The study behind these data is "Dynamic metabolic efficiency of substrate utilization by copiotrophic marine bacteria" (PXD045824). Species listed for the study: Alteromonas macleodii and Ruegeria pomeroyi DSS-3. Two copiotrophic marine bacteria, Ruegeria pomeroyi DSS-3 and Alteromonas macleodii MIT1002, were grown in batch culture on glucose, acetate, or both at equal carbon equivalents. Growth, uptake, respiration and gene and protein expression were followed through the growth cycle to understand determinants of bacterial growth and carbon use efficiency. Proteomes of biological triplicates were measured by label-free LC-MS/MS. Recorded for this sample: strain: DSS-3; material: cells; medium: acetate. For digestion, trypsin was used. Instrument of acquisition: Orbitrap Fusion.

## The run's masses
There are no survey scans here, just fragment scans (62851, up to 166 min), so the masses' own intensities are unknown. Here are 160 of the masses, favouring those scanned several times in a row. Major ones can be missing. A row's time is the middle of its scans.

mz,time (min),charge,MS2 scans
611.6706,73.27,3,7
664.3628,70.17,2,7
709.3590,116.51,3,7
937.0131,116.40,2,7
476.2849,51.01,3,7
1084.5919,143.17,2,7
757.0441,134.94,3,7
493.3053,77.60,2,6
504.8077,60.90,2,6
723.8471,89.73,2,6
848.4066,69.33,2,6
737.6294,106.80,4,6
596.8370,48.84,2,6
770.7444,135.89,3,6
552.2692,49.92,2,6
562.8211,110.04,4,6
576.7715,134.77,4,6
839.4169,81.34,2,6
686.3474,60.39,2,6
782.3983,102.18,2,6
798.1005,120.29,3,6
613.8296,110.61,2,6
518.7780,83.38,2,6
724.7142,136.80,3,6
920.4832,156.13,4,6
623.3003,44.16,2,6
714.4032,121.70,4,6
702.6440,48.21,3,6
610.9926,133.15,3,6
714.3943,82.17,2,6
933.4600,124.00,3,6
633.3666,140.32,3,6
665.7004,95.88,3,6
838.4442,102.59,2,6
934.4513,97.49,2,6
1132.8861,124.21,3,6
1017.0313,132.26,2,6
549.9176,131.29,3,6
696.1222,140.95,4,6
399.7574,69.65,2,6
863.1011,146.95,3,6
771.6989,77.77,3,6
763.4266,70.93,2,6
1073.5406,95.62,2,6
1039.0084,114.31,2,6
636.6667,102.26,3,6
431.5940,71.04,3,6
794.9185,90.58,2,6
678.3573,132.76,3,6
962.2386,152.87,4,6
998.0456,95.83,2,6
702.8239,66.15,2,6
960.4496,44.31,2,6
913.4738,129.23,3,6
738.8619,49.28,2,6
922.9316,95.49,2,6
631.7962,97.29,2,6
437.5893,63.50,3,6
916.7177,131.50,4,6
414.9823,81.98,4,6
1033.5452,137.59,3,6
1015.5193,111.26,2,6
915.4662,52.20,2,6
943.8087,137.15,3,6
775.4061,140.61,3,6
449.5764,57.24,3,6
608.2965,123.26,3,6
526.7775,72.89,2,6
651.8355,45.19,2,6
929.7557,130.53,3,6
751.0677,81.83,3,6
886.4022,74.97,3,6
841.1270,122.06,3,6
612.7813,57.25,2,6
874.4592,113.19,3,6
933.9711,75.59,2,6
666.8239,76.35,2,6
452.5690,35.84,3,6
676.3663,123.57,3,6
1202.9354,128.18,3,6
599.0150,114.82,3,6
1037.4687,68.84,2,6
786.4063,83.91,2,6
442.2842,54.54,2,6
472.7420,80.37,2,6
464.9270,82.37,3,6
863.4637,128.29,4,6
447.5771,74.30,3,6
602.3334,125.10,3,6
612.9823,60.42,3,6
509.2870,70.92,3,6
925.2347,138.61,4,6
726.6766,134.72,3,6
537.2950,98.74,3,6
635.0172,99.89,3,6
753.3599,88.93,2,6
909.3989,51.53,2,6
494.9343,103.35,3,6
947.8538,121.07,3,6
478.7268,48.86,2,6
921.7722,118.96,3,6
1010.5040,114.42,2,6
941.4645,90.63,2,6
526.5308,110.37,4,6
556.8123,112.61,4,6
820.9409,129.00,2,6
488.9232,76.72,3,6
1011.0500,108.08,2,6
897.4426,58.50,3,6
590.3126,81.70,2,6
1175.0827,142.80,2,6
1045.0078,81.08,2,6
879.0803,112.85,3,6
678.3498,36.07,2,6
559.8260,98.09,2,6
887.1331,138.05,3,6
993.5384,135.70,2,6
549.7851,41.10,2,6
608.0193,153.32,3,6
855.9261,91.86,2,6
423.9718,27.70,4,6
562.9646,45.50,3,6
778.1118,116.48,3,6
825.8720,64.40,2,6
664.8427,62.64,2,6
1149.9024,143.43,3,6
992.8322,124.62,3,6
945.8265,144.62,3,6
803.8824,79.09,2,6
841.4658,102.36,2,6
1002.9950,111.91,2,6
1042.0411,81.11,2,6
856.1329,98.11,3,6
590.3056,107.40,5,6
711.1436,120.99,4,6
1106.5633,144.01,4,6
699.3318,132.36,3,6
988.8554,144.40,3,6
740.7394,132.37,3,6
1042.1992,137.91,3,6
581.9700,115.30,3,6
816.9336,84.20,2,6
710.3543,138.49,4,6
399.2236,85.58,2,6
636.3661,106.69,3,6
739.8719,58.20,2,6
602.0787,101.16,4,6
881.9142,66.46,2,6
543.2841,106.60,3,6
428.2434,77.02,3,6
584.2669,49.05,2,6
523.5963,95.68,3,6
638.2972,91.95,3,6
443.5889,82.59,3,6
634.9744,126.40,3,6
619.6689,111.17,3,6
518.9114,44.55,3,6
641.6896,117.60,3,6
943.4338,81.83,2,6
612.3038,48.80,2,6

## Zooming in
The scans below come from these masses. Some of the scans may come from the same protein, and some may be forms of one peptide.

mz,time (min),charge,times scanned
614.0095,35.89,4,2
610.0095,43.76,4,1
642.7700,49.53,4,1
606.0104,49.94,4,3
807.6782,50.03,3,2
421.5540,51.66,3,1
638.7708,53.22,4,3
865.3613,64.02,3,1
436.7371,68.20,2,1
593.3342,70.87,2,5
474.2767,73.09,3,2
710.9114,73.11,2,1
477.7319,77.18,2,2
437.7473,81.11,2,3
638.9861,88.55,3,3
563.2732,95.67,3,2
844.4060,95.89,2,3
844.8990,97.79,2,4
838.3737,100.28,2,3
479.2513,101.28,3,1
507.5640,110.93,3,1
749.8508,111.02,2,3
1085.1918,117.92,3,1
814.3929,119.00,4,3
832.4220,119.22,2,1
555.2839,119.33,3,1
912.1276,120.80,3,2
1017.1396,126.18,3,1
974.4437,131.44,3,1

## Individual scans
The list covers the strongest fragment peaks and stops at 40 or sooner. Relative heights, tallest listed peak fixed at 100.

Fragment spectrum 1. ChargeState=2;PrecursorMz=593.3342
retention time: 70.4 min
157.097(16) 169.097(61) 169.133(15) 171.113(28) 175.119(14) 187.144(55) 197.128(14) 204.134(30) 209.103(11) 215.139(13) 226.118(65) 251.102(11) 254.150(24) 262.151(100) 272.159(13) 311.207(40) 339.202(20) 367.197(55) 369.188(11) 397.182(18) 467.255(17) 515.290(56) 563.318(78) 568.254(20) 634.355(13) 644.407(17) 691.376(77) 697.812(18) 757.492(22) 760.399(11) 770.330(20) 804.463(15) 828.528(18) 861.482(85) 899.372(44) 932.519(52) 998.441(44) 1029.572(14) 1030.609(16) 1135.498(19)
Leading candidate: GVPAGLGAPVYGK (0.99)
Peak identities: 204.13 is y2+ | 367.20 is y3+ | 563.32 is y5+ | 634.36 is y6+ | 691.38 is y7+ | 804.46 is y8+ | 861.48 is y9+ | 932.52 is y10+ | 1029.57 is y11+ | 515.29 is y11++ | 157.10 is b2+ | 254.15 is b3+ | 169.10 is int PA | 169.13 is int VP-CO | 197.13 is int VP | 226.12 is int PAG | 339.20 is int PAGL
Likely interfering peptide: GITISTAHVEYETDSR [z=3] - 171.11 is b2+ | 175.12 is y1+ | 262.15 is y2+ | 272.16 is b3+ | 770.33 is y6+ | 899.37 is y7+ | 998.44 is y8+ | 1135.50 is y9+

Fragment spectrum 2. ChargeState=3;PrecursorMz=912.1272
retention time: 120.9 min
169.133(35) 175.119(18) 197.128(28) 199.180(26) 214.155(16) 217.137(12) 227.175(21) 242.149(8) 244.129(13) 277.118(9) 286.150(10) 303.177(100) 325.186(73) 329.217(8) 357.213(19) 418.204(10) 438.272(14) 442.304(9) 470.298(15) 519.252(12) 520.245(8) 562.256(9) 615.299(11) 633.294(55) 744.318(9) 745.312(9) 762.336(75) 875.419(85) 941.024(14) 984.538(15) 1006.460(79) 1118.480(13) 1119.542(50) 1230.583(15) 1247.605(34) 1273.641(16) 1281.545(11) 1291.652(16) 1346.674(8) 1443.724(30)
Leading candidate: ILSGVFEGQTTGTPVQLMIENTDQR (0.99)
Peak identities: 175.12 is y1+ | 303.18 is y2+ | 418.20 is y3+ | 519.25 is y4+ | 633.29 is y5+ | 762.34 is y6+ | 875.42 is y7+ | 1006.46 is y8+ | 1119.54 is y9+ | 1247.61 is y10+ | 1346.67 is y11+ | 1443.72 is y12+ | 227.18 is b2+ | 470.30 is b5+ | 1291.65 is b13+ | 286.15 is y2-NH3+ | 745.31 is y6-NH3+ | 1230.58 is y10-NH3+ | 615.30 is y10-H2O++ | 1273.64 is b13-H2O+ | 199.18 is a2+ | 442.30 is a5+ | 169.13 is int PV-CO | 197.13 is int PV | 214.16 is int QL-CO | 242.15 is int QL | 244.13 is int SGV | 277.12 is int FE | 325.19 is int PVQ | 357.21 is int LSGV | 438.27 is int PVQL

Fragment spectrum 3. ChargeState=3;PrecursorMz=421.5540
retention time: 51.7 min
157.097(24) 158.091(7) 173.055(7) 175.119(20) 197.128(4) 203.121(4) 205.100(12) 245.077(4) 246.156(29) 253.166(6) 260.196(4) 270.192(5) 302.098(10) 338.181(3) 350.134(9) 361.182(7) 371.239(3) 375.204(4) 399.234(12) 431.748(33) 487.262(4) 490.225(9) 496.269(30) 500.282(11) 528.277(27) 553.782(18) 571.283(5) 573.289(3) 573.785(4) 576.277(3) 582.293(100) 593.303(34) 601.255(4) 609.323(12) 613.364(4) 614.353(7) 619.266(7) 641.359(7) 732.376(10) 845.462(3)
Leading candidate: VGDEIRPYTGR (0.99)
Peak identities: 175.12 is y1+ | 593.30 is y5+ | 375.20 is y6++ | 431.75 is y7++ | 496.27 is y8++ | 553.78 is y9++ | 582.29 is y10++ | 157.10 is b2+ | 158.09 is y1-NH3+ | 576.28 is y5-NH3+ | 732.38 is y6-NH3+ | 845.46 is y7-NH3+ | 487.26 is y8-H2O++ | 573.29 is y10-H2O++ | 573.79 is y10-NH3++ | 173.06 is int GD | 245.08 is int DE | 302.10 is int GDE
Likely interfering peptide: RLEELEEDAR [z=3] - 246.16 is y2+ | 270.19 is b2+ | 361.18 is y3+ | 399.23 is b3+ | 490.23 is y4+ | 528.28 is b4+ | 619.27 is y5+ | 641.36 is b5+

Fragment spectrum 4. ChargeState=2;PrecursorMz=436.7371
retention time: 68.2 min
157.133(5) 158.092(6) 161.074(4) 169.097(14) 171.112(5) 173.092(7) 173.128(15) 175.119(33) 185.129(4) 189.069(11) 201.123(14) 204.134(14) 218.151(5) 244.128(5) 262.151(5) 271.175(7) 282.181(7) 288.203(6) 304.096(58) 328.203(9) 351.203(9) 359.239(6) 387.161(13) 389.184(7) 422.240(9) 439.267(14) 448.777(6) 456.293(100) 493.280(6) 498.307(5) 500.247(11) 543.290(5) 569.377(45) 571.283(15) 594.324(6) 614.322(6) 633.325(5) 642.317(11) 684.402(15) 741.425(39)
Leading candidate: MGDIPAIR (0.99)
Peak identities: 175.12 is y1+ | 288.20 is y2+ | 359.24 is y3+ | 456.29 is y4+ | 569.38 is y5+ | 684.40 is y6+ | 741.43 is y7+ | 189.07 is b2+ | 304.10 is b3+ | 158.09 is y1-NH3+ | 271.18 is y2-NH3+ | 439.27 is y4-NH3+ | 161.07 is a2+ | 157.13 is int AI-CO | 169.10 is int PA | 185.13 is int AI | 282.18 is int IPA

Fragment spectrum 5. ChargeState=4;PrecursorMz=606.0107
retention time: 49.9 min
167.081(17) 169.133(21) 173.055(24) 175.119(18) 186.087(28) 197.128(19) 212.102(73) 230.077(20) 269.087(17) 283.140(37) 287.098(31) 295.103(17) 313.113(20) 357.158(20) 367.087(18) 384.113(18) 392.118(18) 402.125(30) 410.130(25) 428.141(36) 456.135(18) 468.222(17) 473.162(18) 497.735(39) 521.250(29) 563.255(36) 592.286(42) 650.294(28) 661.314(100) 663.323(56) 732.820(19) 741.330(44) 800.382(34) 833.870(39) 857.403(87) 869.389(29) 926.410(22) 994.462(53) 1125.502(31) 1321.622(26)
Leading candidate: DGNDAPNAGQC[Carbamidomethyl]PVMHGHAAGTGMR (0.99)
Peak identities: 175.12 is y1+ | 521.25 is y5+ | 592.29 is y6+ | 663.32 is y7+ | 800.38 is y8+ | 857.40 is y9+ | 994.46 is y10+ | 497.74 is y10++ | 1125.50 is y11+ | 563.26 is y11++ | 1321.62 is y13+ | 661.31 is y13++ | 741.33 is y14++ | 833.87 is y16++ | 869.39 is y17++ | 926.41 is y18++ | 650.29 is y19+++ | 173.06 is b2+ | 287.10 is b3+ | 402.13 is b4+ | 473.16 is b5+ | 732.82 is y14-NH3++ | 269.09 is b3-H2O+ | 384.11 is b4-H2O+ | 456.14 is b5-NH3+ | 169.13 is int PV-CO | 186.09 is int NA | 197.13 is int PV | 212.10 is int PN | 230.08 is int ND | 283.14 is int APN | 357.16 is int C[Carbamidomethyl]PV | 468.22 is int PNAGQ

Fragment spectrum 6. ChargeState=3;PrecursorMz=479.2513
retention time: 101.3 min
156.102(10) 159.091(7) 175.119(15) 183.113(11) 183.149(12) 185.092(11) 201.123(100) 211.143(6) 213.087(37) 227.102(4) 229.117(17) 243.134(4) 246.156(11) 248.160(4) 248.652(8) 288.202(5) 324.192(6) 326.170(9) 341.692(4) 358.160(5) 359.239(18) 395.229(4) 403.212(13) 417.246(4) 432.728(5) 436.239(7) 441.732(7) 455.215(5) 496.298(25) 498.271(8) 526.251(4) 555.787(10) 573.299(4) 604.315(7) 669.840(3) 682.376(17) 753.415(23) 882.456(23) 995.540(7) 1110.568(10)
Leading candidate: DIPDIEAWHIAR (0.90)
Peak identities: 175.12 is y1+ | 246.16 is y2+ | 359.24 is y3+ | 496.30 is y4+ | 248.65 is y4++ | 682.38 is y5+ | 341.69 is y5++ | 753.42 is y6+ | 882.46 is y7+ | 441.73 is y7++ | 995.54 is y8+ | 498.27 is y8++ | 1110.57 is y9+ | 555.79 is y9++ | 604.32 is y10++ | 403.21 is y10+++ | 229.12 is b2+ | 326.17 is b3+ | 432.73 is y7-H2O++ | 201.12 is a2+ | 183.15 is int IP-CO | 185.09 is int PD-CO | 211.14 is int IP | 213.09 is int PD | 243.13 is int IE | 358.16 is int DIE | 455.22 is int PDIE | 526.25 is int PDIEA | 159.09 is imm. W

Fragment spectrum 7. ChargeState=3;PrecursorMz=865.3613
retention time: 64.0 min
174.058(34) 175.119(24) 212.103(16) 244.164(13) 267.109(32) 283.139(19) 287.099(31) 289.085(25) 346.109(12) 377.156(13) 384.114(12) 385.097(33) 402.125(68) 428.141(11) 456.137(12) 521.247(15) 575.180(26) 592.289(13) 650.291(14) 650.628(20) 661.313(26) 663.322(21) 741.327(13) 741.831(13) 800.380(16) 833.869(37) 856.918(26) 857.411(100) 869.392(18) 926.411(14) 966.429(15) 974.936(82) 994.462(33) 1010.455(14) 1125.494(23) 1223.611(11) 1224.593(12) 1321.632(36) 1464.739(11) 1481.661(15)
Relative to scan 5, the neutral mass is about 173.05 Da heavier. Recurring here: scan 5's y10+, y11+, y13+, y13++, y14++, y16++, y17++ and y18++. Shifted by that mass: that scan's b2+ to 346.11 (b3+ here), b4+ to 575.18 (b5+ here).
Leading candidate: [Acetyl]-MDGNDAPNAGQC[Carbamidomethyl]PVMHGHAAGTGMR (0.99)
Peak identities: 175.12 is y1+ | 521.25 is y5+ | 592.29 is y6+ | 663.32 is y7+ | 800.38 is y8+ | 857.41 is y9+ | 994.46 is y10+ | 1125.49 is y11+ | 1224.59 is y12+ | 1321.63 is y13+ | 661.31 is y13++ | 1481.66 is y14+ | 741.33 is y14++ | 833.87 is y16++ | 869.39 is y17++ | 926.41 is y18++ | 974.94 is y19++ | 1010.46 is y20++ | 174.06 is b1+ | 289.09 is b2+ | 346.11 is b3+ | 575.18 is b5+ | 966.43 is y19-NH3++ | 212.10 is int PN | 283.14 is int APN | 287.10 is int DGN | 402.13 is int DGND | 741.83 is y14++ iso1

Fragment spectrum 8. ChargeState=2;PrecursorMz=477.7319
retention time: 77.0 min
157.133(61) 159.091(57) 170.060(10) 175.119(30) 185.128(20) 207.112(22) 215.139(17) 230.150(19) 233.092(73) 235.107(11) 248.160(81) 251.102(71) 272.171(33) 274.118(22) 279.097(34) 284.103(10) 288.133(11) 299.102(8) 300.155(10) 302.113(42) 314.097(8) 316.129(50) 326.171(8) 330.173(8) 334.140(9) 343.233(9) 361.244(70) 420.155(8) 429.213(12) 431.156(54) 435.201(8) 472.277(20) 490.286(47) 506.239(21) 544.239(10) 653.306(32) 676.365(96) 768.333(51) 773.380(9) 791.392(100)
Leading candidate: YDWELTK (0.99)
Peak identities: 248.16 is y2+ | 361.24 is y3+ | 490.29 is y4+ | 676.37 is y5+ | 791.39 is y6+ | 279.10 is b2+ | 230.15 is y2-H2O+ | 343.23 is y3-H2O+ | 472.28 is y4-H2O+ | 330.17 is y5-NH3++ | 773.38 is y6-H2O+ | 251.10 is a2+ | 215.14 is int LT | 274.12 is int DW-CO | 288.13 is int WE-CO | 302.11 is int DW | 316.13 is int WE | 429.21 is int WEL | 431.16 is int DWE | 544.24 is int DWEL | 159.09 is imm. W
Likely interfering peptide: ALDFAMER [z=2] - 175.12 is y1+ | 185.13 is b2+ | 300.16 is b3+ | 435.20 is y3+ | 506.24 is y4+ | 653.31 is y5+ | 768.33 is y6+

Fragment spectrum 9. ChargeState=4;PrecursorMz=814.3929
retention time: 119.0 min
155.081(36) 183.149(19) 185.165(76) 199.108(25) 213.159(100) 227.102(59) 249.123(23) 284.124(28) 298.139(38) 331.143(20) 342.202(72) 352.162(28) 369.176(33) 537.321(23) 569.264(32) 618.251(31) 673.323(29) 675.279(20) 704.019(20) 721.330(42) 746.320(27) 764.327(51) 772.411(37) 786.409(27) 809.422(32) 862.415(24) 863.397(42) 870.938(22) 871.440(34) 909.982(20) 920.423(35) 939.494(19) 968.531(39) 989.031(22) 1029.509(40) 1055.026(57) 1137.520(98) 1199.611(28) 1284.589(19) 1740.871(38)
Leading candidate: AHGN[Deamidated]GPASAVGPEPEAAPIEAMGLGWLSTHGSGK (0.80)
Peak identities: 673.32 is y7+ | 786.41 is y8+ | 1029.51 is y10+ | 1199.61 is y12+ | 1740.87 is y17+ | 870.94 is y17++ | 1055.03 is y21++ | 764.33 is b9+ | 863.40 is b10+ | 920.42 is b11+ | 569.26 is y6-NH3+ | 862.42 is y17-NH3++ | 675.28 is b8-H2O+ | 746.32 is b9-H2O+ | 284.12 is int GPE | 298.14 is int PEA | 369.18 is int PEAA | 871.44 is y17++ iso1

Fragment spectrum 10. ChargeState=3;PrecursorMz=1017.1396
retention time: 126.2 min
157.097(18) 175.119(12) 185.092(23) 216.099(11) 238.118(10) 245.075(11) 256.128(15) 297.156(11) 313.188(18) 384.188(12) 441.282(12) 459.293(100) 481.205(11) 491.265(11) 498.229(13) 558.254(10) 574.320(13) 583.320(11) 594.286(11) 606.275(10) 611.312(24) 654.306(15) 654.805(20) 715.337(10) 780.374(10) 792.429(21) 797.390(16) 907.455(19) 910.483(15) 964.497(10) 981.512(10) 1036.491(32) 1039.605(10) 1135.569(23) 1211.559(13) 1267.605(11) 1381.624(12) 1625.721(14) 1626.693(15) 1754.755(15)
Leading candidate: SPAGANIWLATNVEDEDMVEDAFDPSKK (0.98)
Peak identities: 459.29 is y4+ | 574.32 is y5+ | 792.43 is y7+ | 907.46 is y8+ | 1036.49 is y9+ | 1135.57 is y10+ | 1381.62 is y12+ | 1625.72 is y14+ | 1754.76 is y15+ | 185.09 is b2+ | 256.13 is b3+ | 384.19 is b5+ | 498.23 is b6+ | 611.31 is b7+ | 797.39 is b8+ | 910.48 is b9+ | 981.51 is b10+ | 441.28 is y4-H2O+ | 1211.56 is y21-NH3++ | 1267.61 is y22-H2O++ | 238.12 is b3-H2O+ | 481.21 is b6-NH3+ | 594.29 is b7-NH3+ | 780.37 is b8-NH3+ | 964.50 is b10-NH3+ | 157.10 is a2+ | 583.32 is a7+ | 216.10 is int TN | 245.08 is int ED | 297.16 is int PAGA | 313.19 is int PSK

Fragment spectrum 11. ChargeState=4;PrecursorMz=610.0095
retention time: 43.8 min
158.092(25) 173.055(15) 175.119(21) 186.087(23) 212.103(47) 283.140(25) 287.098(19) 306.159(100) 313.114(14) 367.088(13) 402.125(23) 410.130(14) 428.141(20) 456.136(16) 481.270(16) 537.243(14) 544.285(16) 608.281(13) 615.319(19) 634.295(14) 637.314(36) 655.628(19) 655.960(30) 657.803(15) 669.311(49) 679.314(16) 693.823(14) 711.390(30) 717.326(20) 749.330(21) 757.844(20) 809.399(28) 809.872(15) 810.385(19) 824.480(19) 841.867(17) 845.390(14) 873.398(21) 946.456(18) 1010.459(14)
Compared with scan 5, this peptide measures about 16.00 Da heavier. Shared peaks include scan 5's b2+, b3+, b4+ and y1+. Moved by the same mass: scan 5's y5+ to 537.24, y6+ to 608.28, y7+ to 679.31, y9+ to 873.40, y10+ to 1010.46.
Leading candidate: DGNDAPNAGQC[Carbamidomethyl]PVMHGHAAGTGM[Oxidation]R (0.99)
Peak identities: 175.12 is y1+ | 537.24 is y5+ | 608.28 is y6+ | 679.31 is y7+ | 873.40 is y9+ | 1010.46 is y10+ | 669.31 is y13++ | 749.33 is y14++ | 841.87 is y16++ | 655.63 is y19+++ | 173.06 is b2+ | 287.10 is b3+ | 402.13 is b4+ | 158.09 is y1-NH3+ | 544.29 is y6-CH4SO+ | 615.32 is y7-CH4SO+ | 809.40 is y9-CH4SO+ | 946.46 is y10-CH4SO+ | 637.31 is y13-CH4SO++ | 717.33 is y14-CH4SO++ | 809.87 is y16-CH4SO++ | 456.14 is b5-NH3+ | 283.14 is int APN | 655.96 is y19+++ iso1

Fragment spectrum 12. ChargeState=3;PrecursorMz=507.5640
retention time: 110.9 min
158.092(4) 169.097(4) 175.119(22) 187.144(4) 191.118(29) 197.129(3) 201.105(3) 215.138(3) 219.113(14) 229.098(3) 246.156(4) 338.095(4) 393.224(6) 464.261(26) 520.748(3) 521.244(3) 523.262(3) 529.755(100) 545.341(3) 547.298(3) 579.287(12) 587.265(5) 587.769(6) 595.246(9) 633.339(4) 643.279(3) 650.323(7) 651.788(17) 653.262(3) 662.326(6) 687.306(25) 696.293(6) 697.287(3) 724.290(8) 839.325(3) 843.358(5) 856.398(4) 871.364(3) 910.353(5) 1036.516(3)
Leading candidate: FAEDPAAFADAFAR + a sodium ion in place of a proton (+21.982 Da) (site open) (0.90)
Peak identities: 175.12 is y1+ | 246.16 is y2+ | 393.22 is y3+ | 464.26 is y4+ | 579.29 is y5+ | 650.32 is y6+ | 1036.52 is y10+ | 587.27 is y11++ | 651.79 is y12++ | 687.31 is y13++ | 219.11 is b2+ | 724.29 is b7+ | 871.36 is b8+ | 158.09 is y1-NH3+ | 643.28 is y12-NH3++ | 191.12 is a2+ | 696.29 is a7+ | 843.36 is a8+ | 169.10 is int PA | 338.10 is int AED[Cation:Na] | 587.77 is y11++ iso1

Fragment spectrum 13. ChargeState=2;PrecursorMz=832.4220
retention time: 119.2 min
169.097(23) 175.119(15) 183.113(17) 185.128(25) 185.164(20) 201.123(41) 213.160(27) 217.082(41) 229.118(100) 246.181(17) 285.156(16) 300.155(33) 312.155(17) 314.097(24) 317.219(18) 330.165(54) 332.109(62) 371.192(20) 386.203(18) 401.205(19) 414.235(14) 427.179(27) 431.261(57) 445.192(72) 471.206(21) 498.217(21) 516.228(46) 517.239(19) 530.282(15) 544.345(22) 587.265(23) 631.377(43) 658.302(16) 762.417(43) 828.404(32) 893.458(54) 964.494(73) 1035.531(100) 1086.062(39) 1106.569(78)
Leading candidate: LDTDLAAAMMSINAVK (0.99)
Peak identities: 246.18 is y2+ | 317.22 is y3+ | 431.26 is y4+ | 544.35 is y5+ | 631.38 is y6+ | 762.42 is y7+ | 893.46 is y8+ | 964.49 is y9+ | 1035.53 is y10+ | 1106.57 is y11+ | 229.12 is b2+ | 330.17 is b3+ | 445.19 is b4+ | 414.24 is y4-NH3+ | 312.16 is b3-H2O+ | 427.18 is b4-H2O+ | 201.12 is a2+ | 185.13 is int LA | 217.08 is int DT | 285.16 is int NAV | 300.16 is int DLA | 314.10 is int DTD-H2O | 332.11 is int DTD | 371.19 is int DLAA | 386.20 is int SINA | 401.21 is int TDLA

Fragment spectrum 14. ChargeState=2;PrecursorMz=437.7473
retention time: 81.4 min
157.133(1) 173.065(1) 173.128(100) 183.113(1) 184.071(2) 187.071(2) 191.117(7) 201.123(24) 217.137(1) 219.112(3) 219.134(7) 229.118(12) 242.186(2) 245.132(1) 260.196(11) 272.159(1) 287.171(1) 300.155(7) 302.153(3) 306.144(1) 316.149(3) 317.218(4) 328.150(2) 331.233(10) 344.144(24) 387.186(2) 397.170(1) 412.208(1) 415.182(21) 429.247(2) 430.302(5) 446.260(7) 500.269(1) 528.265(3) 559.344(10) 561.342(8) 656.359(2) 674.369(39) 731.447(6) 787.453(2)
Leading candidate: SLDLDALK (0.99)
Peak identities: 260.20 is y2+ | 331.23 is y3+ | 446.26 is y4+ | 559.34 is y5+ | 674.37 is y6+ | 787.45 is y7+ | 201.12 is b2+ | 316.15 is b3+ | 242.19 is y2-H2O+ | 656.36 is y6-H2O+ | 183.11 is b2-H2O+ | 173.13 is a2+ | 187.07 is int DA | 229.12 is int LD | 300.16 is int LDA | 344.14 is int DLD | 415.18 is int DLDA

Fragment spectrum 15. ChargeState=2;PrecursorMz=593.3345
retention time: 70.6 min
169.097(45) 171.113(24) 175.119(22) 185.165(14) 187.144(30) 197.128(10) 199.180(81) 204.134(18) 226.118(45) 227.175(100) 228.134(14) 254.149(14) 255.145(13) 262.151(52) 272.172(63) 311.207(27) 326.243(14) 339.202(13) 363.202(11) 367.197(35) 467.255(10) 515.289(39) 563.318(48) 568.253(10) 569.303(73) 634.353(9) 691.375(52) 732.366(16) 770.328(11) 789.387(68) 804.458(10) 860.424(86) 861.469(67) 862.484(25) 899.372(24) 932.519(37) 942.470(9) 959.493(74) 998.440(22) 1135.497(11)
The same precursor as scan 1 and at about the same time. The peaks in common include that scan's y2+, y3+, y5+, y6+, y7+, y8+, y10+ and y11++.
Leading candidate: GVPAGLGAPVYGK (0.99)
Peak identities: 204.13 is y2+ | 367.20 is y3+ | 563.32 is y5+ | 634.35 is y6+ | 691.38 is y7+ | 804.46 is y8+ | 932.52 is y10+ | 515.29 is y11++ | 254.15 is b3+ | 226.12 is int PAG | 228.13 is int GLG | 339.20 is int PAGL
Likely interfering peptide: ILVAGYPAEPR [z=2] - 175.12 is y1+ | 227.18 is b2+ | 272.17 is y2+ | 326.24 is b3+ | 569.30 is y5+ | 732.37 is y6+ | 789.39 is y7+ | 860.42 is y8+ | 959.49 is y9+

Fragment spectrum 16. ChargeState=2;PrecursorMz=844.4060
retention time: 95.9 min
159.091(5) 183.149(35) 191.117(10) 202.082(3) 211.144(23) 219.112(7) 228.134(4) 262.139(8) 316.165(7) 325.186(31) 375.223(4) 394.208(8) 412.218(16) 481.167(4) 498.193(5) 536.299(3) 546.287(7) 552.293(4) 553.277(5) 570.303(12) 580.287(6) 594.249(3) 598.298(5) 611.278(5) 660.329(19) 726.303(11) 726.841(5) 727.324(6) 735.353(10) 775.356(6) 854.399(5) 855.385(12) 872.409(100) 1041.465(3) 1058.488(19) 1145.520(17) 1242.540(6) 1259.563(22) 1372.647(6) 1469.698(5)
Leading candidate: FAPLNSWPDNGNLDK (0.99)
Peak identities: 262.14 is y2+ | 375.22 is y3+ | 546.29 is y5+ | 660.33 is y6+ | 775.36 is y7+ | 872.41 is y8+ | 1058.49 is y9+ | 1145.52 is y10+ | 1259.56 is y11+ | 1372.65 is y12+ | 1469.70 is y13+ | 735.35 is y13++ | 219.11 is b2+ | 316.17 is b3+ | 854.40 is y8-H2O+ | 855.39 is y8-NH3+ | 1041.47 is y9-NH3+ | 1242.54 is y11-NH3+ | 726.84 is y13-NH3++ | 191.12 is a2+ | 183.15 is int PL-CO | 202.08 is int NS | 211.14 is int PL | 228.13 is int LN | 325.19 is int PLN | 412.22 is int PLNS | 498.19 is int PDNGN | 598.30 is int PLNSW | 611.28 is int PDNGNL | 159.09 is imm. W

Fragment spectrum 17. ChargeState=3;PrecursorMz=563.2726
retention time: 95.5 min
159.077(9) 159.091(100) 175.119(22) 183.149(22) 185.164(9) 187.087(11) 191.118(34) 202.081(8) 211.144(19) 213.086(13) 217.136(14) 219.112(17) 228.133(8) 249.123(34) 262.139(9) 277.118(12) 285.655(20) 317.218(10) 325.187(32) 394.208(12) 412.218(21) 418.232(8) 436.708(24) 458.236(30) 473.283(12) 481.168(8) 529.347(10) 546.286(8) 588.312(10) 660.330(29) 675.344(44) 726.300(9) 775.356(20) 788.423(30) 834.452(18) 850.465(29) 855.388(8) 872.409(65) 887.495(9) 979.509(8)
The same neutral mass as scan 16, in a different charge state and at about the same time. The peaks in common include scan 16's b2+, y2+, y5+, y6+, y7+ and y8+.
Leading candidate: FAPLNSWPDNGNLDK (0.90)
Peak identities: 262.14 is y2+ | 546.29 is y5+ | 660.33 is y6+ | 775.36 is y7+ | 872.41 is y8+ | 436.71 is y8++ | 219.11 is b2+ | 855.39 is y8-NH3+ | 191.12 is a2+ | 325.19 is int PLN | 412.22 is int PLNS | 159.09 is imm. W
Likely interfering peptide: MLDDEAQVLSDQIGR [z=3] - 175.12 is y1+ | 473.28 is y4+ | 588.31 is y5+ | 675.34 is y6+ | 788.42 is y7+ | 887.50 is y8+

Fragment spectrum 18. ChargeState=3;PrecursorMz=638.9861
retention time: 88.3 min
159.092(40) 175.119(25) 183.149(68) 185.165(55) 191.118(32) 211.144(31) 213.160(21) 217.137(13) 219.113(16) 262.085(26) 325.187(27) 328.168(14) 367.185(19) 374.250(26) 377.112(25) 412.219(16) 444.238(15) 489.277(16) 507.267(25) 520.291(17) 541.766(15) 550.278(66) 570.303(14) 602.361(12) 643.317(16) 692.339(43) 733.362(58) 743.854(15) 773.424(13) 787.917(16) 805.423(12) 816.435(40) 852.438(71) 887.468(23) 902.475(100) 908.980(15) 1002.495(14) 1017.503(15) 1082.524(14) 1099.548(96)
Against scan 16, this peptide measures about 227.14 Da heavier. The peaks in common include scan 16's b2+. Moved by the same mass: that scan's y2+ to 489.28 (y4+ here), y3+ to 602.36 (y5+ here), y5+ to 773.42 (y7+ here), y6+ to 887.47 (y8+ here), y7+ to 1002.50 (y9+ here).
Leading candidate: FAPLNSWPDNGNLDKAR (0.99)
Peak identities: 175.12 is y1+ | 374.25 is y3+ | 489.28 is y4+ | 602.36 is y5+ | 773.42 is y7+ | 887.47 is y8+ | 444.24 is y8++ | 1002.50 is y9+ | 1099.55 is y10+ | 550.28 is y10++ | 643.32 is y11++ | 743.85 is y13++ | 219.11 is b2+ | 1082.52 is y10-NH3+ | 541.77 is y10-NH3++ | 191.12 is a2+ | 325.19 is int PLN | 412.22 is int PLNS | 159.09 is imm. W
Likely interfering peptide: M[Oxidation]NDPIGDMLTR [z=2] - 262.09 is b2+ | 377.11 is b3+ | 520.29 is y4+ | 692.34 is y6+ | 805.42 is y7+ | 902.48 is y8+ | 1017.50 is y9+

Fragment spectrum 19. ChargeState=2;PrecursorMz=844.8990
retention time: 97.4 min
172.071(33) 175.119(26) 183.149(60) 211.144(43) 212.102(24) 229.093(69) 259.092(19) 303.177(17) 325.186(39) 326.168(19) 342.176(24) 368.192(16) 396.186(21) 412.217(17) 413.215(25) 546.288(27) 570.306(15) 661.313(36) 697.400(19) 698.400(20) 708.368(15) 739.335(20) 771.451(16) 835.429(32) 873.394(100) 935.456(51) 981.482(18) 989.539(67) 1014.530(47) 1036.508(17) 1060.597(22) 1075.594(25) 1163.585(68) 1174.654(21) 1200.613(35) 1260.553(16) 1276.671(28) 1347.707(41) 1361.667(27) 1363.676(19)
Relative to scan 16, this peptide measures about 0.99 Da heavier. Recurring here: that scan's y5+. Shifted by that mass: that scan's y6+ to 661.31, y8+ to 873.39, y11+ to 1260.55.
Leading candidate: FAPLNSWPDN[Deamidated]GNLDK (0.80)
Peak identities: 546.29 is y5+ | 661.31 is y6+ | 873.39 is y8+ | 1260.55 is y11+

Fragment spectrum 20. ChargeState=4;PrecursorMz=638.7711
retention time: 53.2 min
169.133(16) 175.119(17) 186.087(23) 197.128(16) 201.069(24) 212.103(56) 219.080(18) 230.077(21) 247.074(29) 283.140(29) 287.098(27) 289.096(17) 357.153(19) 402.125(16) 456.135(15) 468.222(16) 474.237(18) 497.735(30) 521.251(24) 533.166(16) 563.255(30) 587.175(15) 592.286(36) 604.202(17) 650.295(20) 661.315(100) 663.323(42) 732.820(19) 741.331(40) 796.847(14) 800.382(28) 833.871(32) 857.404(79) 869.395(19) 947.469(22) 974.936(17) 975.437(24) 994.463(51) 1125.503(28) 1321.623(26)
Relative to scan 7, the neutral mass is about 42.01 Da lighter. The peaks in common include scan 7's y10+, y11+, y13+, y13++, y14++, y16++, y17++ and y19++. Shifted by that mass: scan 7's b2+ to 247.07, b5+ to 533.17.
Leading candidate: MDGNDAPNAGQC[Carbamidomethyl]PVMHGHAAGTGMR (0.99)
Peak identities: 175.12 is y1+ | 521.25 is y5+ | 592.29 is y6+ | 663.32 is y7+ | 800.38 is y8+ | 857.40 is y9+ | 994.46 is y10+ | 497.74 is y10++ | 1125.50 is y11+ | 563.26 is y11++ | 1321.62 is y13+ | 661.32 is y13++ | 741.33 is y14++ | 833.87 is y16++ | 869.40 is y17++ | 974.94 is y19++ | 650.30 is y19+++ | 247.07 is b2+ | 533.17 is b5+ | 604.20 is b6+ | 732.82 is y14-NH3++ | 796.85 is y15-NH3++ | 587.18 is b6-NH3+ | 219.08 is a2+ | 169.13 is int PV-CO | 186.09 is int NA | 197.13 is int PV | 212.10 is int PN | 230.08 is int ND | 283.14 is int APN | 287.10 is int DGN | 289.10 is int QC[Carbamidomethyl] | 402.13 is int DGND | 468.22 is int PNAGQ | 975.44 is y19++ iso1

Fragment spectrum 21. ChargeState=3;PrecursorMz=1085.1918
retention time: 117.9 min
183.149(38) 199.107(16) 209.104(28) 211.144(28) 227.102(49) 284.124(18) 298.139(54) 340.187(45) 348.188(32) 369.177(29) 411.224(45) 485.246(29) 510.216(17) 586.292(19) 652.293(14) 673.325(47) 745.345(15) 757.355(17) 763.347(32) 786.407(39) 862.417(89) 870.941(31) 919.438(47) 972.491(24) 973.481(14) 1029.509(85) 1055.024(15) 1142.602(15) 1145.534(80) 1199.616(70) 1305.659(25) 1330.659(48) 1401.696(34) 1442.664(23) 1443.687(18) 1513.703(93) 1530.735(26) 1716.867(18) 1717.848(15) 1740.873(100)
Leading candidate: AHGNGPASAVGPEPEAAPIEAMGLGWLSTHGSGK (0.99)
Peak identities: 348.19 is y4+ | 485.25 is y5+ | 586.29 is y6+ | 673.33 is y7+ | 786.41 is y8+ | 972.49 is y9+ | 1029.51 is y10+ | 1142.60 is y11+ | 1199.62 is y12+ | 1330.66 is y13+ | 1401.70 is y14+ | 1530.74 is y15+ | 1740.87 is y17+ | 870.94 is y17++ | 1055.02 is y21++ | 209.10 is b2+ | 763.35 is b9+ | 862.42 is b10+ | 919.44 is b11+ | 1145.53 is b13+ | 1442.66 is b16+ | 1513.70 is b17+ | 757.36 is b17++ | 745.35 is b9-H2O+ | 183.15 is int PI-CO | 199.11 is int PE-CO | 211.14 is int PI | 227.10 is int PE | 284.12 is int GPE | 298.14 is int PEA | 340.19 is int PIE | 369.18 is int PEAA | 411.22 is int APIE

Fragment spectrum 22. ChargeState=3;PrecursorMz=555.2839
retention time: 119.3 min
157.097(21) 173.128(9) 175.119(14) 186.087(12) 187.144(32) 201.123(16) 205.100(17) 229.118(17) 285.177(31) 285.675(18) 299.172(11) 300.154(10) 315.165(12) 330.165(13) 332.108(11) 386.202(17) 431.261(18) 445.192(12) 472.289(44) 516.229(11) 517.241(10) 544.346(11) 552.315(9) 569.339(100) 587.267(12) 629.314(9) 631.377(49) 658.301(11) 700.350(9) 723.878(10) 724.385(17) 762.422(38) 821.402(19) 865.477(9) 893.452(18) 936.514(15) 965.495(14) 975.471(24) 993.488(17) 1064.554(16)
Same neutral mass as scan 13, in a different charge state and at about the same time. Shared peaks include that scan's b2+, b3+, b4+, y4+, y5+, y6+, y7+ and y8+.
Leading candidate: LDTDLAAAMMSINAVK (0.99)
Peak identities: 431.26 is y4+ | 544.35 is y5+ | 631.38 is y6+ | 762.42 is y7+ | 893.45 is y8+ | 229.12 is b2+ | 330.17 is b3+ | 445.19 is b4+ | 629.31 is b6+ | 700.35 is b7+ | 201.12 is a2+ | 299.17 is int INA | 300.15 is int DLA | 315.17 is int SIN | 332.11 is int DTD | 386.20 is int SINA

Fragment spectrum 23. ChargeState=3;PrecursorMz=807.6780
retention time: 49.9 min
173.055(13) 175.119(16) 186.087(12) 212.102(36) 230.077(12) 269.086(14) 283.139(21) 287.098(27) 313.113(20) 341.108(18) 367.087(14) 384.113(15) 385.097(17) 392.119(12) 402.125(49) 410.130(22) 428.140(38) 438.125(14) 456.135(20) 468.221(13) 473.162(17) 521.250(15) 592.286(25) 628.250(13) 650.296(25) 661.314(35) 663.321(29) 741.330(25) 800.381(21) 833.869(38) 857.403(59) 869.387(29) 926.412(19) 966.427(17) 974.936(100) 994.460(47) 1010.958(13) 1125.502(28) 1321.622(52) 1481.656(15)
The same neutral mass as scan 5, in a different charge state and at about the same time. The peaks in common include scan 5's y10+, y11+, y13+, y13++, y14++, y16++, y17++ and y18++.
Leading candidate: DGNDAPNAGQC[Carbamidomethyl]PVMHGHAAGTGMR (0.99)
Peak identities: 175.12 is y1+ | 521.25 is y5+ | 592.29 is y6+ | 663.32 is y7+ | 800.38 is y8+ | 857.40 is y9+ | 994.46 is y10+ | 1125.50 is y11+ | 1321.62 is y13+ | 661.31 is y13++ | 1481.66 is y14+ | 741.33 is y14++ | 833.87 is y16++ | 869.39 is y17++ | 926.41 is y18++ | 974.94 is y19++ | 173.06 is b2+ | 287.10 is b3+ | 402.13 is b4+ | 473.16 is b5+ | 966.43 is y19-NH3++ | 269.09 is b3-H2O+ | 384.11 is b4-H2O+ | 385.10 is b4-NH3+ | 456.14 is b5-NH3+ | 186.09 is int NA | 212.10 is int PN | 230.08 is int ND | 283.14 is int APN | 468.22 is int PNAGQ | 628.25 is int PNAGQC[Carbamidomethyl]

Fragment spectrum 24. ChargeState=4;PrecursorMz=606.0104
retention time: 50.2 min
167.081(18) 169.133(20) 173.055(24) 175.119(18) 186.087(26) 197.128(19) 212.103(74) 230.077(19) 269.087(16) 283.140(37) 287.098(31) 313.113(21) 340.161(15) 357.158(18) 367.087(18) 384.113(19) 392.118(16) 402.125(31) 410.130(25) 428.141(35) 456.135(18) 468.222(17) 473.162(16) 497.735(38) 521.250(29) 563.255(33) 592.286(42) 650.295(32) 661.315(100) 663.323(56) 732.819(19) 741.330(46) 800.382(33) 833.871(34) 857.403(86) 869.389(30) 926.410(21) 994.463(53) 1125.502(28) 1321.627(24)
Same neutral mass as scan 23, at another charge and at about the same time. The peaks in common include scan 23's y10+, y11+, y13+, y13++, y14++, y16++, y17++ and y18++.
Leading candidate: DGNDAPNAGQC[Carbamidomethyl]PVMHGHAAGTGMR (0.99)
Peak identities: 175.12 is y1+ | 521.25 is y5+ | 592.29 is y6+ | 663.32 is y7+ | 800.38 is y8+ | 857.40 is y9+ | 994.46 is y10+ | 497.74 is y10++ | 1125.50 is y11+ | 563.26 is y11++ | 1321.63 is y13+ | 661.32 is y13++ | 741.33 is y14++ | 833.87 is y16++ | 869.39 is y17++ | 926.41 is y18++ | 650.30 is y19+++ | 173.06 is b2+ | 287.10 is b3+ | 402.13 is b4+ | 473.16 is b5+ | 732.82 is y14-NH3++ | 269.09 is b3-H2O+ | 384.11 is b4-H2O+ | 456.14 is b5-NH3+ | 169.13 is int PV-CO | 186.09 is int NA | 197.13 is int PV | 212.10 is int PN | 230.08 is int ND | 283.14 is int APN | 340.16 is int PNAG | 357.16 is int C[Carbamidomethyl]PV | 468.22 is int PNAGQ

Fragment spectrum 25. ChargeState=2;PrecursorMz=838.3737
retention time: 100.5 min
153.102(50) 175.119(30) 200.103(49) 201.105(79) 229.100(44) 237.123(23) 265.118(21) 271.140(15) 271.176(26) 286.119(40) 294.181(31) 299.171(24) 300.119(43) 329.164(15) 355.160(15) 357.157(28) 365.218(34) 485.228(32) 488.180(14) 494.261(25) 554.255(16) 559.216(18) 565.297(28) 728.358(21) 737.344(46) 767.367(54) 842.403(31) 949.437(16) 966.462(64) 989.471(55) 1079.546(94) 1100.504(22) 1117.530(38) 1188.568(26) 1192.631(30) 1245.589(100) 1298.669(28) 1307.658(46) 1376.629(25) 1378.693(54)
Leading candidate: SDPMGAQFNYAEAFK (0.99)
Peak identities: 294.18 is y2+ | 365.22 is y3+ | 494.26 is y4+ | 565.30 is y5+ | 728.36 is y6+ | 842.40 is y7+ | 989.47 is y8+ | 1117.53 is y9+ | 1188.57 is y10+ | 1245.59 is y11+ | 1376.63 is y12+ | 737.34 is y13++ | 300.12 is b3+ | 488.18 is b5+ | 559.22 is b6+ | 1100.50 is y9-NH3+ | 286.12 is int PMG | 357.16 is int PMGA
Likely interfering peptide: AGAVADILQAGGVTYDR [z=2] - 175.12 is y1+ | 200.10 is b3+ | 299.17 is b4+ | 554.26 is y4+ | 767.37 is y7+ | 966.46 is y9+ | 1079.55 is y10+ | 1192.63 is y11+ | 1307.66 is y12+ | 1378.69 is y13+

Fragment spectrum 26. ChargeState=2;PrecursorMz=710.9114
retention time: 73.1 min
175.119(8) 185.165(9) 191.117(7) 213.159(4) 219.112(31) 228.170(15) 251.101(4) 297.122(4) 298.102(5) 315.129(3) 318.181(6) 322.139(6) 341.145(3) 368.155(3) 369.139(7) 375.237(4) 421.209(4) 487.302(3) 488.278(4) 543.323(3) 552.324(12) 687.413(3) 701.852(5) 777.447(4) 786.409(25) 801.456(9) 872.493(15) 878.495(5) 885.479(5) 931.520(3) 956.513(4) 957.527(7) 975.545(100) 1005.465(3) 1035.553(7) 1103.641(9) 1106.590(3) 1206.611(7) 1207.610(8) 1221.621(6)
Leading candidate: FAVKPTSSILTTR (0.99)
Peak identities: 175.12 is y1+ | 777.45 is y7+ | 878.50 is y8+ | 975.55 is y9+ | 488.28 is y9++ | 1103.64 is y10+ | 552.32 is y10++ | 219.11 is b2+ | 318.18 is b3+ | 543.32 is b5+ | 931.52 is b9+ | 957.53 is y9-H2O+ | 191.12 is a2+ | 228.17 is int VK
Likely interfering peptide: QADAYANTVLAGAR [z=2] - 315.13 is b3+ | 687.41 is y7+ | 801.46 is y8+ | 872.49 is y9+ | 1035.55 is y10+ | 1106.59 is y11+ | 1221.62 is y12+

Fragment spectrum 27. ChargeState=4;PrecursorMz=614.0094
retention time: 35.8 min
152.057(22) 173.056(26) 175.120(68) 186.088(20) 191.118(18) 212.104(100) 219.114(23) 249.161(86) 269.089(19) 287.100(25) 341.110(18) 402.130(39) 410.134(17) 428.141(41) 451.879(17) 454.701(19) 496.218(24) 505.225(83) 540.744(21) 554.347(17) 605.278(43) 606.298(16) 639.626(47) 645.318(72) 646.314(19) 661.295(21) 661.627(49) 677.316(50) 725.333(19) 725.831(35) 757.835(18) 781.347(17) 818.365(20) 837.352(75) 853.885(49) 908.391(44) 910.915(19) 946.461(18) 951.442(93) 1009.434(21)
Against scan 11, the neutral mass is about 16.00 Da heavier. Shared peaks include scan 11's b2+, b3+, b4+ and y1+. Moved by the same mass, divided by the ion's charge: that scan's y13++ to 677.32.
Leading candidate: DGNDAPNAGQC[Carbamidomethyl]PVM[Oxidation]HGHAAGTGM[Oxidation]R (0.90)
Peak identities: 175.12 is y1+ | 677.32 is y13++ | 451.88 is y13+++ | 505.23 is y14+++ | 173.06 is b2+ | 287.10 is b3+ | 402.13 is b4+ | 946.46 is y10-CH4SO+ | 645.32 is y13-CH4SO++ | 269.09 is b3-H2O+

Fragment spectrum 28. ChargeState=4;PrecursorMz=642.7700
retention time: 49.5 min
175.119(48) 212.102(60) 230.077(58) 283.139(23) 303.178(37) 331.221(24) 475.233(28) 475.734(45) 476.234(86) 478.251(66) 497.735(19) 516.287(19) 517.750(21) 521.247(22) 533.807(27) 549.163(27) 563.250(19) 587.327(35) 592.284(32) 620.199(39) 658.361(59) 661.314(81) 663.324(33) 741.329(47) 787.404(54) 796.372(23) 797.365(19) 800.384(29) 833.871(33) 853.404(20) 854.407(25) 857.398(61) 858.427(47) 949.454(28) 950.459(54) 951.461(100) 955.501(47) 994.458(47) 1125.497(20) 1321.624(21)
Compared with scan 20, this peptide measures about 16.00 Da heavier. Recurring here: that scan's y10+, y10++, y11+, y11++, y13+, y13++, y14++ and y16++. Shifted by that mass: scan 20's b5+ to 549.16, b6+ to 620.20.
Leading candidate: M[Oxidation]DGNDAPNAGQC[Carbamidomethyl]PVMHGHAAGTGMR (0.99)
Peak identities: 175.12 is y1+ | 521.25 is y5+ | 592.28 is y6+ | 663.32 is y7+ | 800.38 is y8+ | 857.40 is y9+ | 994.46 is y10+ | 497.74 is y10++ | 1125.50 is y11+ | 563.25 is y11++ | 1321.62 is y13+ | 661.31 is y13++ | 741.33 is y14++ | 833.87 is y16++ | 549.16 is b5+ | 620.20 is b6+ | 283.14 is int APN

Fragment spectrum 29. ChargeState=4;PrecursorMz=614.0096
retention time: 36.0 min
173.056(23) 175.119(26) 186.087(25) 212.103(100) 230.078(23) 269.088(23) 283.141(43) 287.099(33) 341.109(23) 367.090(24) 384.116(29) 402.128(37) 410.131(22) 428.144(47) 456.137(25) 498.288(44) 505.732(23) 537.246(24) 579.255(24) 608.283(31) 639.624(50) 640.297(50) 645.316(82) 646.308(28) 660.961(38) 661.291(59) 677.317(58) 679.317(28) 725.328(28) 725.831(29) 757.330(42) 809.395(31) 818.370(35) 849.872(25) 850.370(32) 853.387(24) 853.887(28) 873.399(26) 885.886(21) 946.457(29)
The same precursor as scan 27 and at about the same time. The peaks in common include that scan's b2+, b3+, b4+, y1+ and y13++.
Leading candidate: DGNDAPNAGQC[Carbamidomethyl]PVM[Oxidation]HGHAAGTGM[Oxidation]R (0.99)
Peak identities: 175.12 is y1+ | 537.25 is y5+ | 608.28 is y6+ | 679.32 is y7+ | 873.40 is y9+ | 505.73 is y10++ | 579.26 is y11++ | 677.32 is y13++ | 757.33 is y14++ | 849.87 is y16++ | 660.96 is y19+++ | 173.06 is b2+ | 287.10 is b3+ | 402.13 is b4+ | 946.46 is y10-CH4SO+ | 645.32 is y13-CH4SO++ | 725.33 is y14-CH4SO++ | 269.09 is b3-H2O+ | 384.12 is b4-H2O+ | 456.14 is b5-NH3+ | 283.14 is int APN | 661.29 is y19+++ iso1 | 725.83 is y14-CH4SO++ iso1 | 850.37 is y16++ iso1

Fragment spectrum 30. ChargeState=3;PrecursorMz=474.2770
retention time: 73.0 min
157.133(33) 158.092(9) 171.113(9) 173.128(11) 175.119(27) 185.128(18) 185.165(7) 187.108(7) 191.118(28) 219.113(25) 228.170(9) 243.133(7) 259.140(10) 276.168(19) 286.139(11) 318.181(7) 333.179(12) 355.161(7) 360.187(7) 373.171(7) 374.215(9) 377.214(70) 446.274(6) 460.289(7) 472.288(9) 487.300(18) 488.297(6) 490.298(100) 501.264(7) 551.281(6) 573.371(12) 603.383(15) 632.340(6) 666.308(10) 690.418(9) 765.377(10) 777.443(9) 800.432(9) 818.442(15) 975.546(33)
The same neutral mass as scan 26, in a different charge state and at about the same time. Shared peaks include that scan's b2+, b3+, y1+, y7+ and y9+.
Leading candidate: FAVKPTSSILTTR (0.99)
Peak identities: 175.12 is y1+ | 276.17 is y2+ | 377.21 is y3+ | 490.30 is y4+ | 603.38 is y5+ | 690.42 is y6+ | 777.44 is y7+ | 975.55 is y9+ | 219.11 is b2+ | 318.18 is b3+ | 446.27 is b4+ | 818.44 is b8+ | 158.09 is y1-NH3+ | 259.14 is y2-NH3+ | 360.19 is y3-NH3+ | 472.29 is y4-H2O+ | 800.43 is b8-H2O+ | 191.12 is a2+ | 171.11 is int AV | 228.17 is int VK | 286.14 is int PTS | 373.17 is int PTSS
Likely interfering peptide: AIVDAFKAD [z=2] - 185.13 is b2+ | 333.18 is y3+ | 551.28 is y5+ | 666.31 is y6+ | 765.38 is y7+

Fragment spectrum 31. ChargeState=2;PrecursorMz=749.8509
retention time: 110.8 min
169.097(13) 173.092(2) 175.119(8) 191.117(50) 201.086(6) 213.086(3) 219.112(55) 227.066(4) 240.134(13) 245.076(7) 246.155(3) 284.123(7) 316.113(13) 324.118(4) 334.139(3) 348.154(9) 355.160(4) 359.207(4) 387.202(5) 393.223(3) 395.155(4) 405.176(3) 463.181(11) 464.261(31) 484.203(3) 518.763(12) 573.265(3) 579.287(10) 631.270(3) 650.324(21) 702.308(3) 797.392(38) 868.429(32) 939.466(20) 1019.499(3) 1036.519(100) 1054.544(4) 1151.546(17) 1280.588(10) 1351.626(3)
Relative to scan 12, this peptide measures about 21.98 Da lighter. Shared peaks include that scan's b2+, y1+, y2+, y3+, y4+, y5+, y6+ and y10+. Moved by the same mass: that scan's b7+ to 702.31.
Leading candidate: FAEDPAAFADAFAR (0.99)
Peak identities: 175.12 is y1+ | 246.16 is y2+ | 393.22 is y3+ | 464.26 is y4+ | 579.29 is y5+ | 650.32 is y6+ | 797.39 is y7+ | 868.43 is y8+ | 939.47 is y9+ | 1036.52 is y10+ | 518.76 is y10++ | 1151.55 is y11+ | 1280.59 is y12+ | 1351.63 is y13+ | 219.11 is b2+ | 348.15 is b3+ | 463.18 is b4+ | 631.27 is b6+ | 702.31 is b7+ | 1019.50 is y10-NH3+ | 191.12 is a2+ | 169.10 is int PA | 173.09 is int AE-CO | 201.09 is int AE | 213.09 is int DP | 227.07 is int ED-H2O | 240.13 is int PAA | 245.08 is int ED | 284.12 is int DPA | 316.11 is int AED | 334.14 is int FAD | 355.16 is int DPAA | 387.20 is int PAAF | 405.18 is int AFAD | 573.27 is int PAAFAD

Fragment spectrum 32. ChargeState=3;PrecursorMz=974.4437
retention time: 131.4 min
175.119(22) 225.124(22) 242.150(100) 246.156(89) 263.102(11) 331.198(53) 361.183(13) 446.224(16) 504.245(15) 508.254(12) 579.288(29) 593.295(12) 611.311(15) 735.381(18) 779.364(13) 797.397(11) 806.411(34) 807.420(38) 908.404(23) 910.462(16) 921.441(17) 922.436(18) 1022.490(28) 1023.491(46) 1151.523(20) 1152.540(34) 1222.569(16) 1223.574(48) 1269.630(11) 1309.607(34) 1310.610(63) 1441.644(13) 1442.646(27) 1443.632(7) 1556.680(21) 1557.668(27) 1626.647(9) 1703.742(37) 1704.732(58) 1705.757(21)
Against scan 10, this peptide measures about 128.09 Da lighter. Shared peaks include scan 10's b7+, b8+ and b9+. Shifted by that mass: that scan's y4+ to 331.20 (y3+ here), y5+ to 446.22 (y4+ here), y8+ to 779.36 (y7+ here), y9+ to 908.40 (y8+ here), y15+ to 1626.65 (y14+ here).
Leading candidate: SPAGANIWLATNVEDEDMVEDAFDPSK (0.90)
Peak identities: 331.20 is y3+ | 446.22 is y4+ | 593.30 is y5+ | 779.36 is y7+ | 908.40 is y8+ | 504.25 is y9++ | 1626.65 is y14+ | 611.31 is b7+ | 797.40 is b8+ | 910.46 is b9+

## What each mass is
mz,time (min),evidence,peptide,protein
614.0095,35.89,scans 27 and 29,DGNDAPNAGQC[Carbamidomethyl]PVM[Oxidation]HGHAAGTGM[Oxidation]R,katG
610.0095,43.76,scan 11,DGNDAPNAGQC[Carbamidomethyl]PVMHGHAAGTGM[Oxidation]R,katG
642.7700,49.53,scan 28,M[Oxidation]DGNDAPNAGQC[Carbamidomethyl]PVMHGHAAGTGMR,katG
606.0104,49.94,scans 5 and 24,DGNDAPNAGQC[Carbamidomethyl]PVMHGHAAGTGMR,katG
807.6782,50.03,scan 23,DGNDAPNAGQC[Carbamidomethyl]PVMHGHAAGTGMR,katG
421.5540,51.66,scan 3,VGDEIRPYTGR,Nickel uptake substrate-specific transmembrane region (Q5LRR7)
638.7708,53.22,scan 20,MDGNDAPNAGQC[Carbamidomethyl]PVMHGHAAGTGMR,katG
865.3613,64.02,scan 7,[Acetyl]-MDGNDAPNAGQC[Carbamidomethyl]PVMHGHAAGTGMR,katG
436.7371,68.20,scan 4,MGDIPAIR,Nickel uptake substrate-specific transmembrane region (Q5LRR7)
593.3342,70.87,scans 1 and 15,GVPAGLGAPVYGK,aroC
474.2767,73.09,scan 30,FAVKPTSSILTTR,aroC
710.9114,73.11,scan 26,FAVKPTSSILTTR,aroC
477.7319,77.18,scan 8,YDWELTK,katG
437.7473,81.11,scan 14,SLDLDALK,katG
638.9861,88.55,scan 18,FAPLNSWPDNGNLDKAR,katG
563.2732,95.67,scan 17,FAPLNSWPDNGNLDK,katG
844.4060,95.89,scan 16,FAPLNSWPDNGNLDK,katG
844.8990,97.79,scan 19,FAPLNSWPDN[Deamidated]GNLDK (uncertain),"katG, if the peptide is right"
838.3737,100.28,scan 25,SDPMGAQFNYAEAFK,katG
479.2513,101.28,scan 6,DIPDIEAWHIAR,Nickel uptake substrate-specific transmembrane region (Q5LRR7)
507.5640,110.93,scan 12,"FAEDPAAFADAFAR and a sodium ion in place of a proton (+21.982 Da), position not fixed by the fragments",katG
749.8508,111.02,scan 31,FAEDPAAFADAFAR,katG
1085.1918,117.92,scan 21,AHGNGPASAVGPEPEAAPIEAMGLGWLSTHGSGK,katG
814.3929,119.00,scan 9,AHGN[Deamidated]GPASAVGPEPEAAPIEAMGLGWLSTHGSGK (uncertain),"katG, if the peptide is right"
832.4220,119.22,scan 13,LDTDLAAAMMSINAVK,aroC
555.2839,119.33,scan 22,LDTDLAAAMMSINAVK,aroC
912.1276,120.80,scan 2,ILSGVFEGQTTGTPVQLMIENTDQR,aroC
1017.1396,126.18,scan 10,SPAGANIWLATNVEDEDMVEDAFDPSKK,katG
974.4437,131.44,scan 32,SPAGANIWLATNVEDEDMVEDAFDPSK,katG

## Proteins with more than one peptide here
- Scans 1, 2, 13, 15, 22, 26 and 30: 4 peptides of Chorismate synthase (aroC, Q5LX60). These scans cover residues 67-91, 216-244 and 297-309 of its 366 residues.
- Scans 3, 4 and 6: 3 peptides of Nickel uptake substrate-specific transmembrane region (SPO2058, Q5LRR7). These scans cover residues 56-74 and 110-121 of its 255 residues.
- Scans 5, 7, 8, 10, 11, 12, 14, 16, 17, 18, 20, 21, 23, 24, 25, 27, 28, 29, 31 and 32: 11 peptides of Catalase-peroxidase (katG, Q5LLG6). These scans cover residues 1-25, 46-68, 120-136, 272-305, 336-370 and 395-408 of its 731 residues. Scans 9 and 19 may belong here too.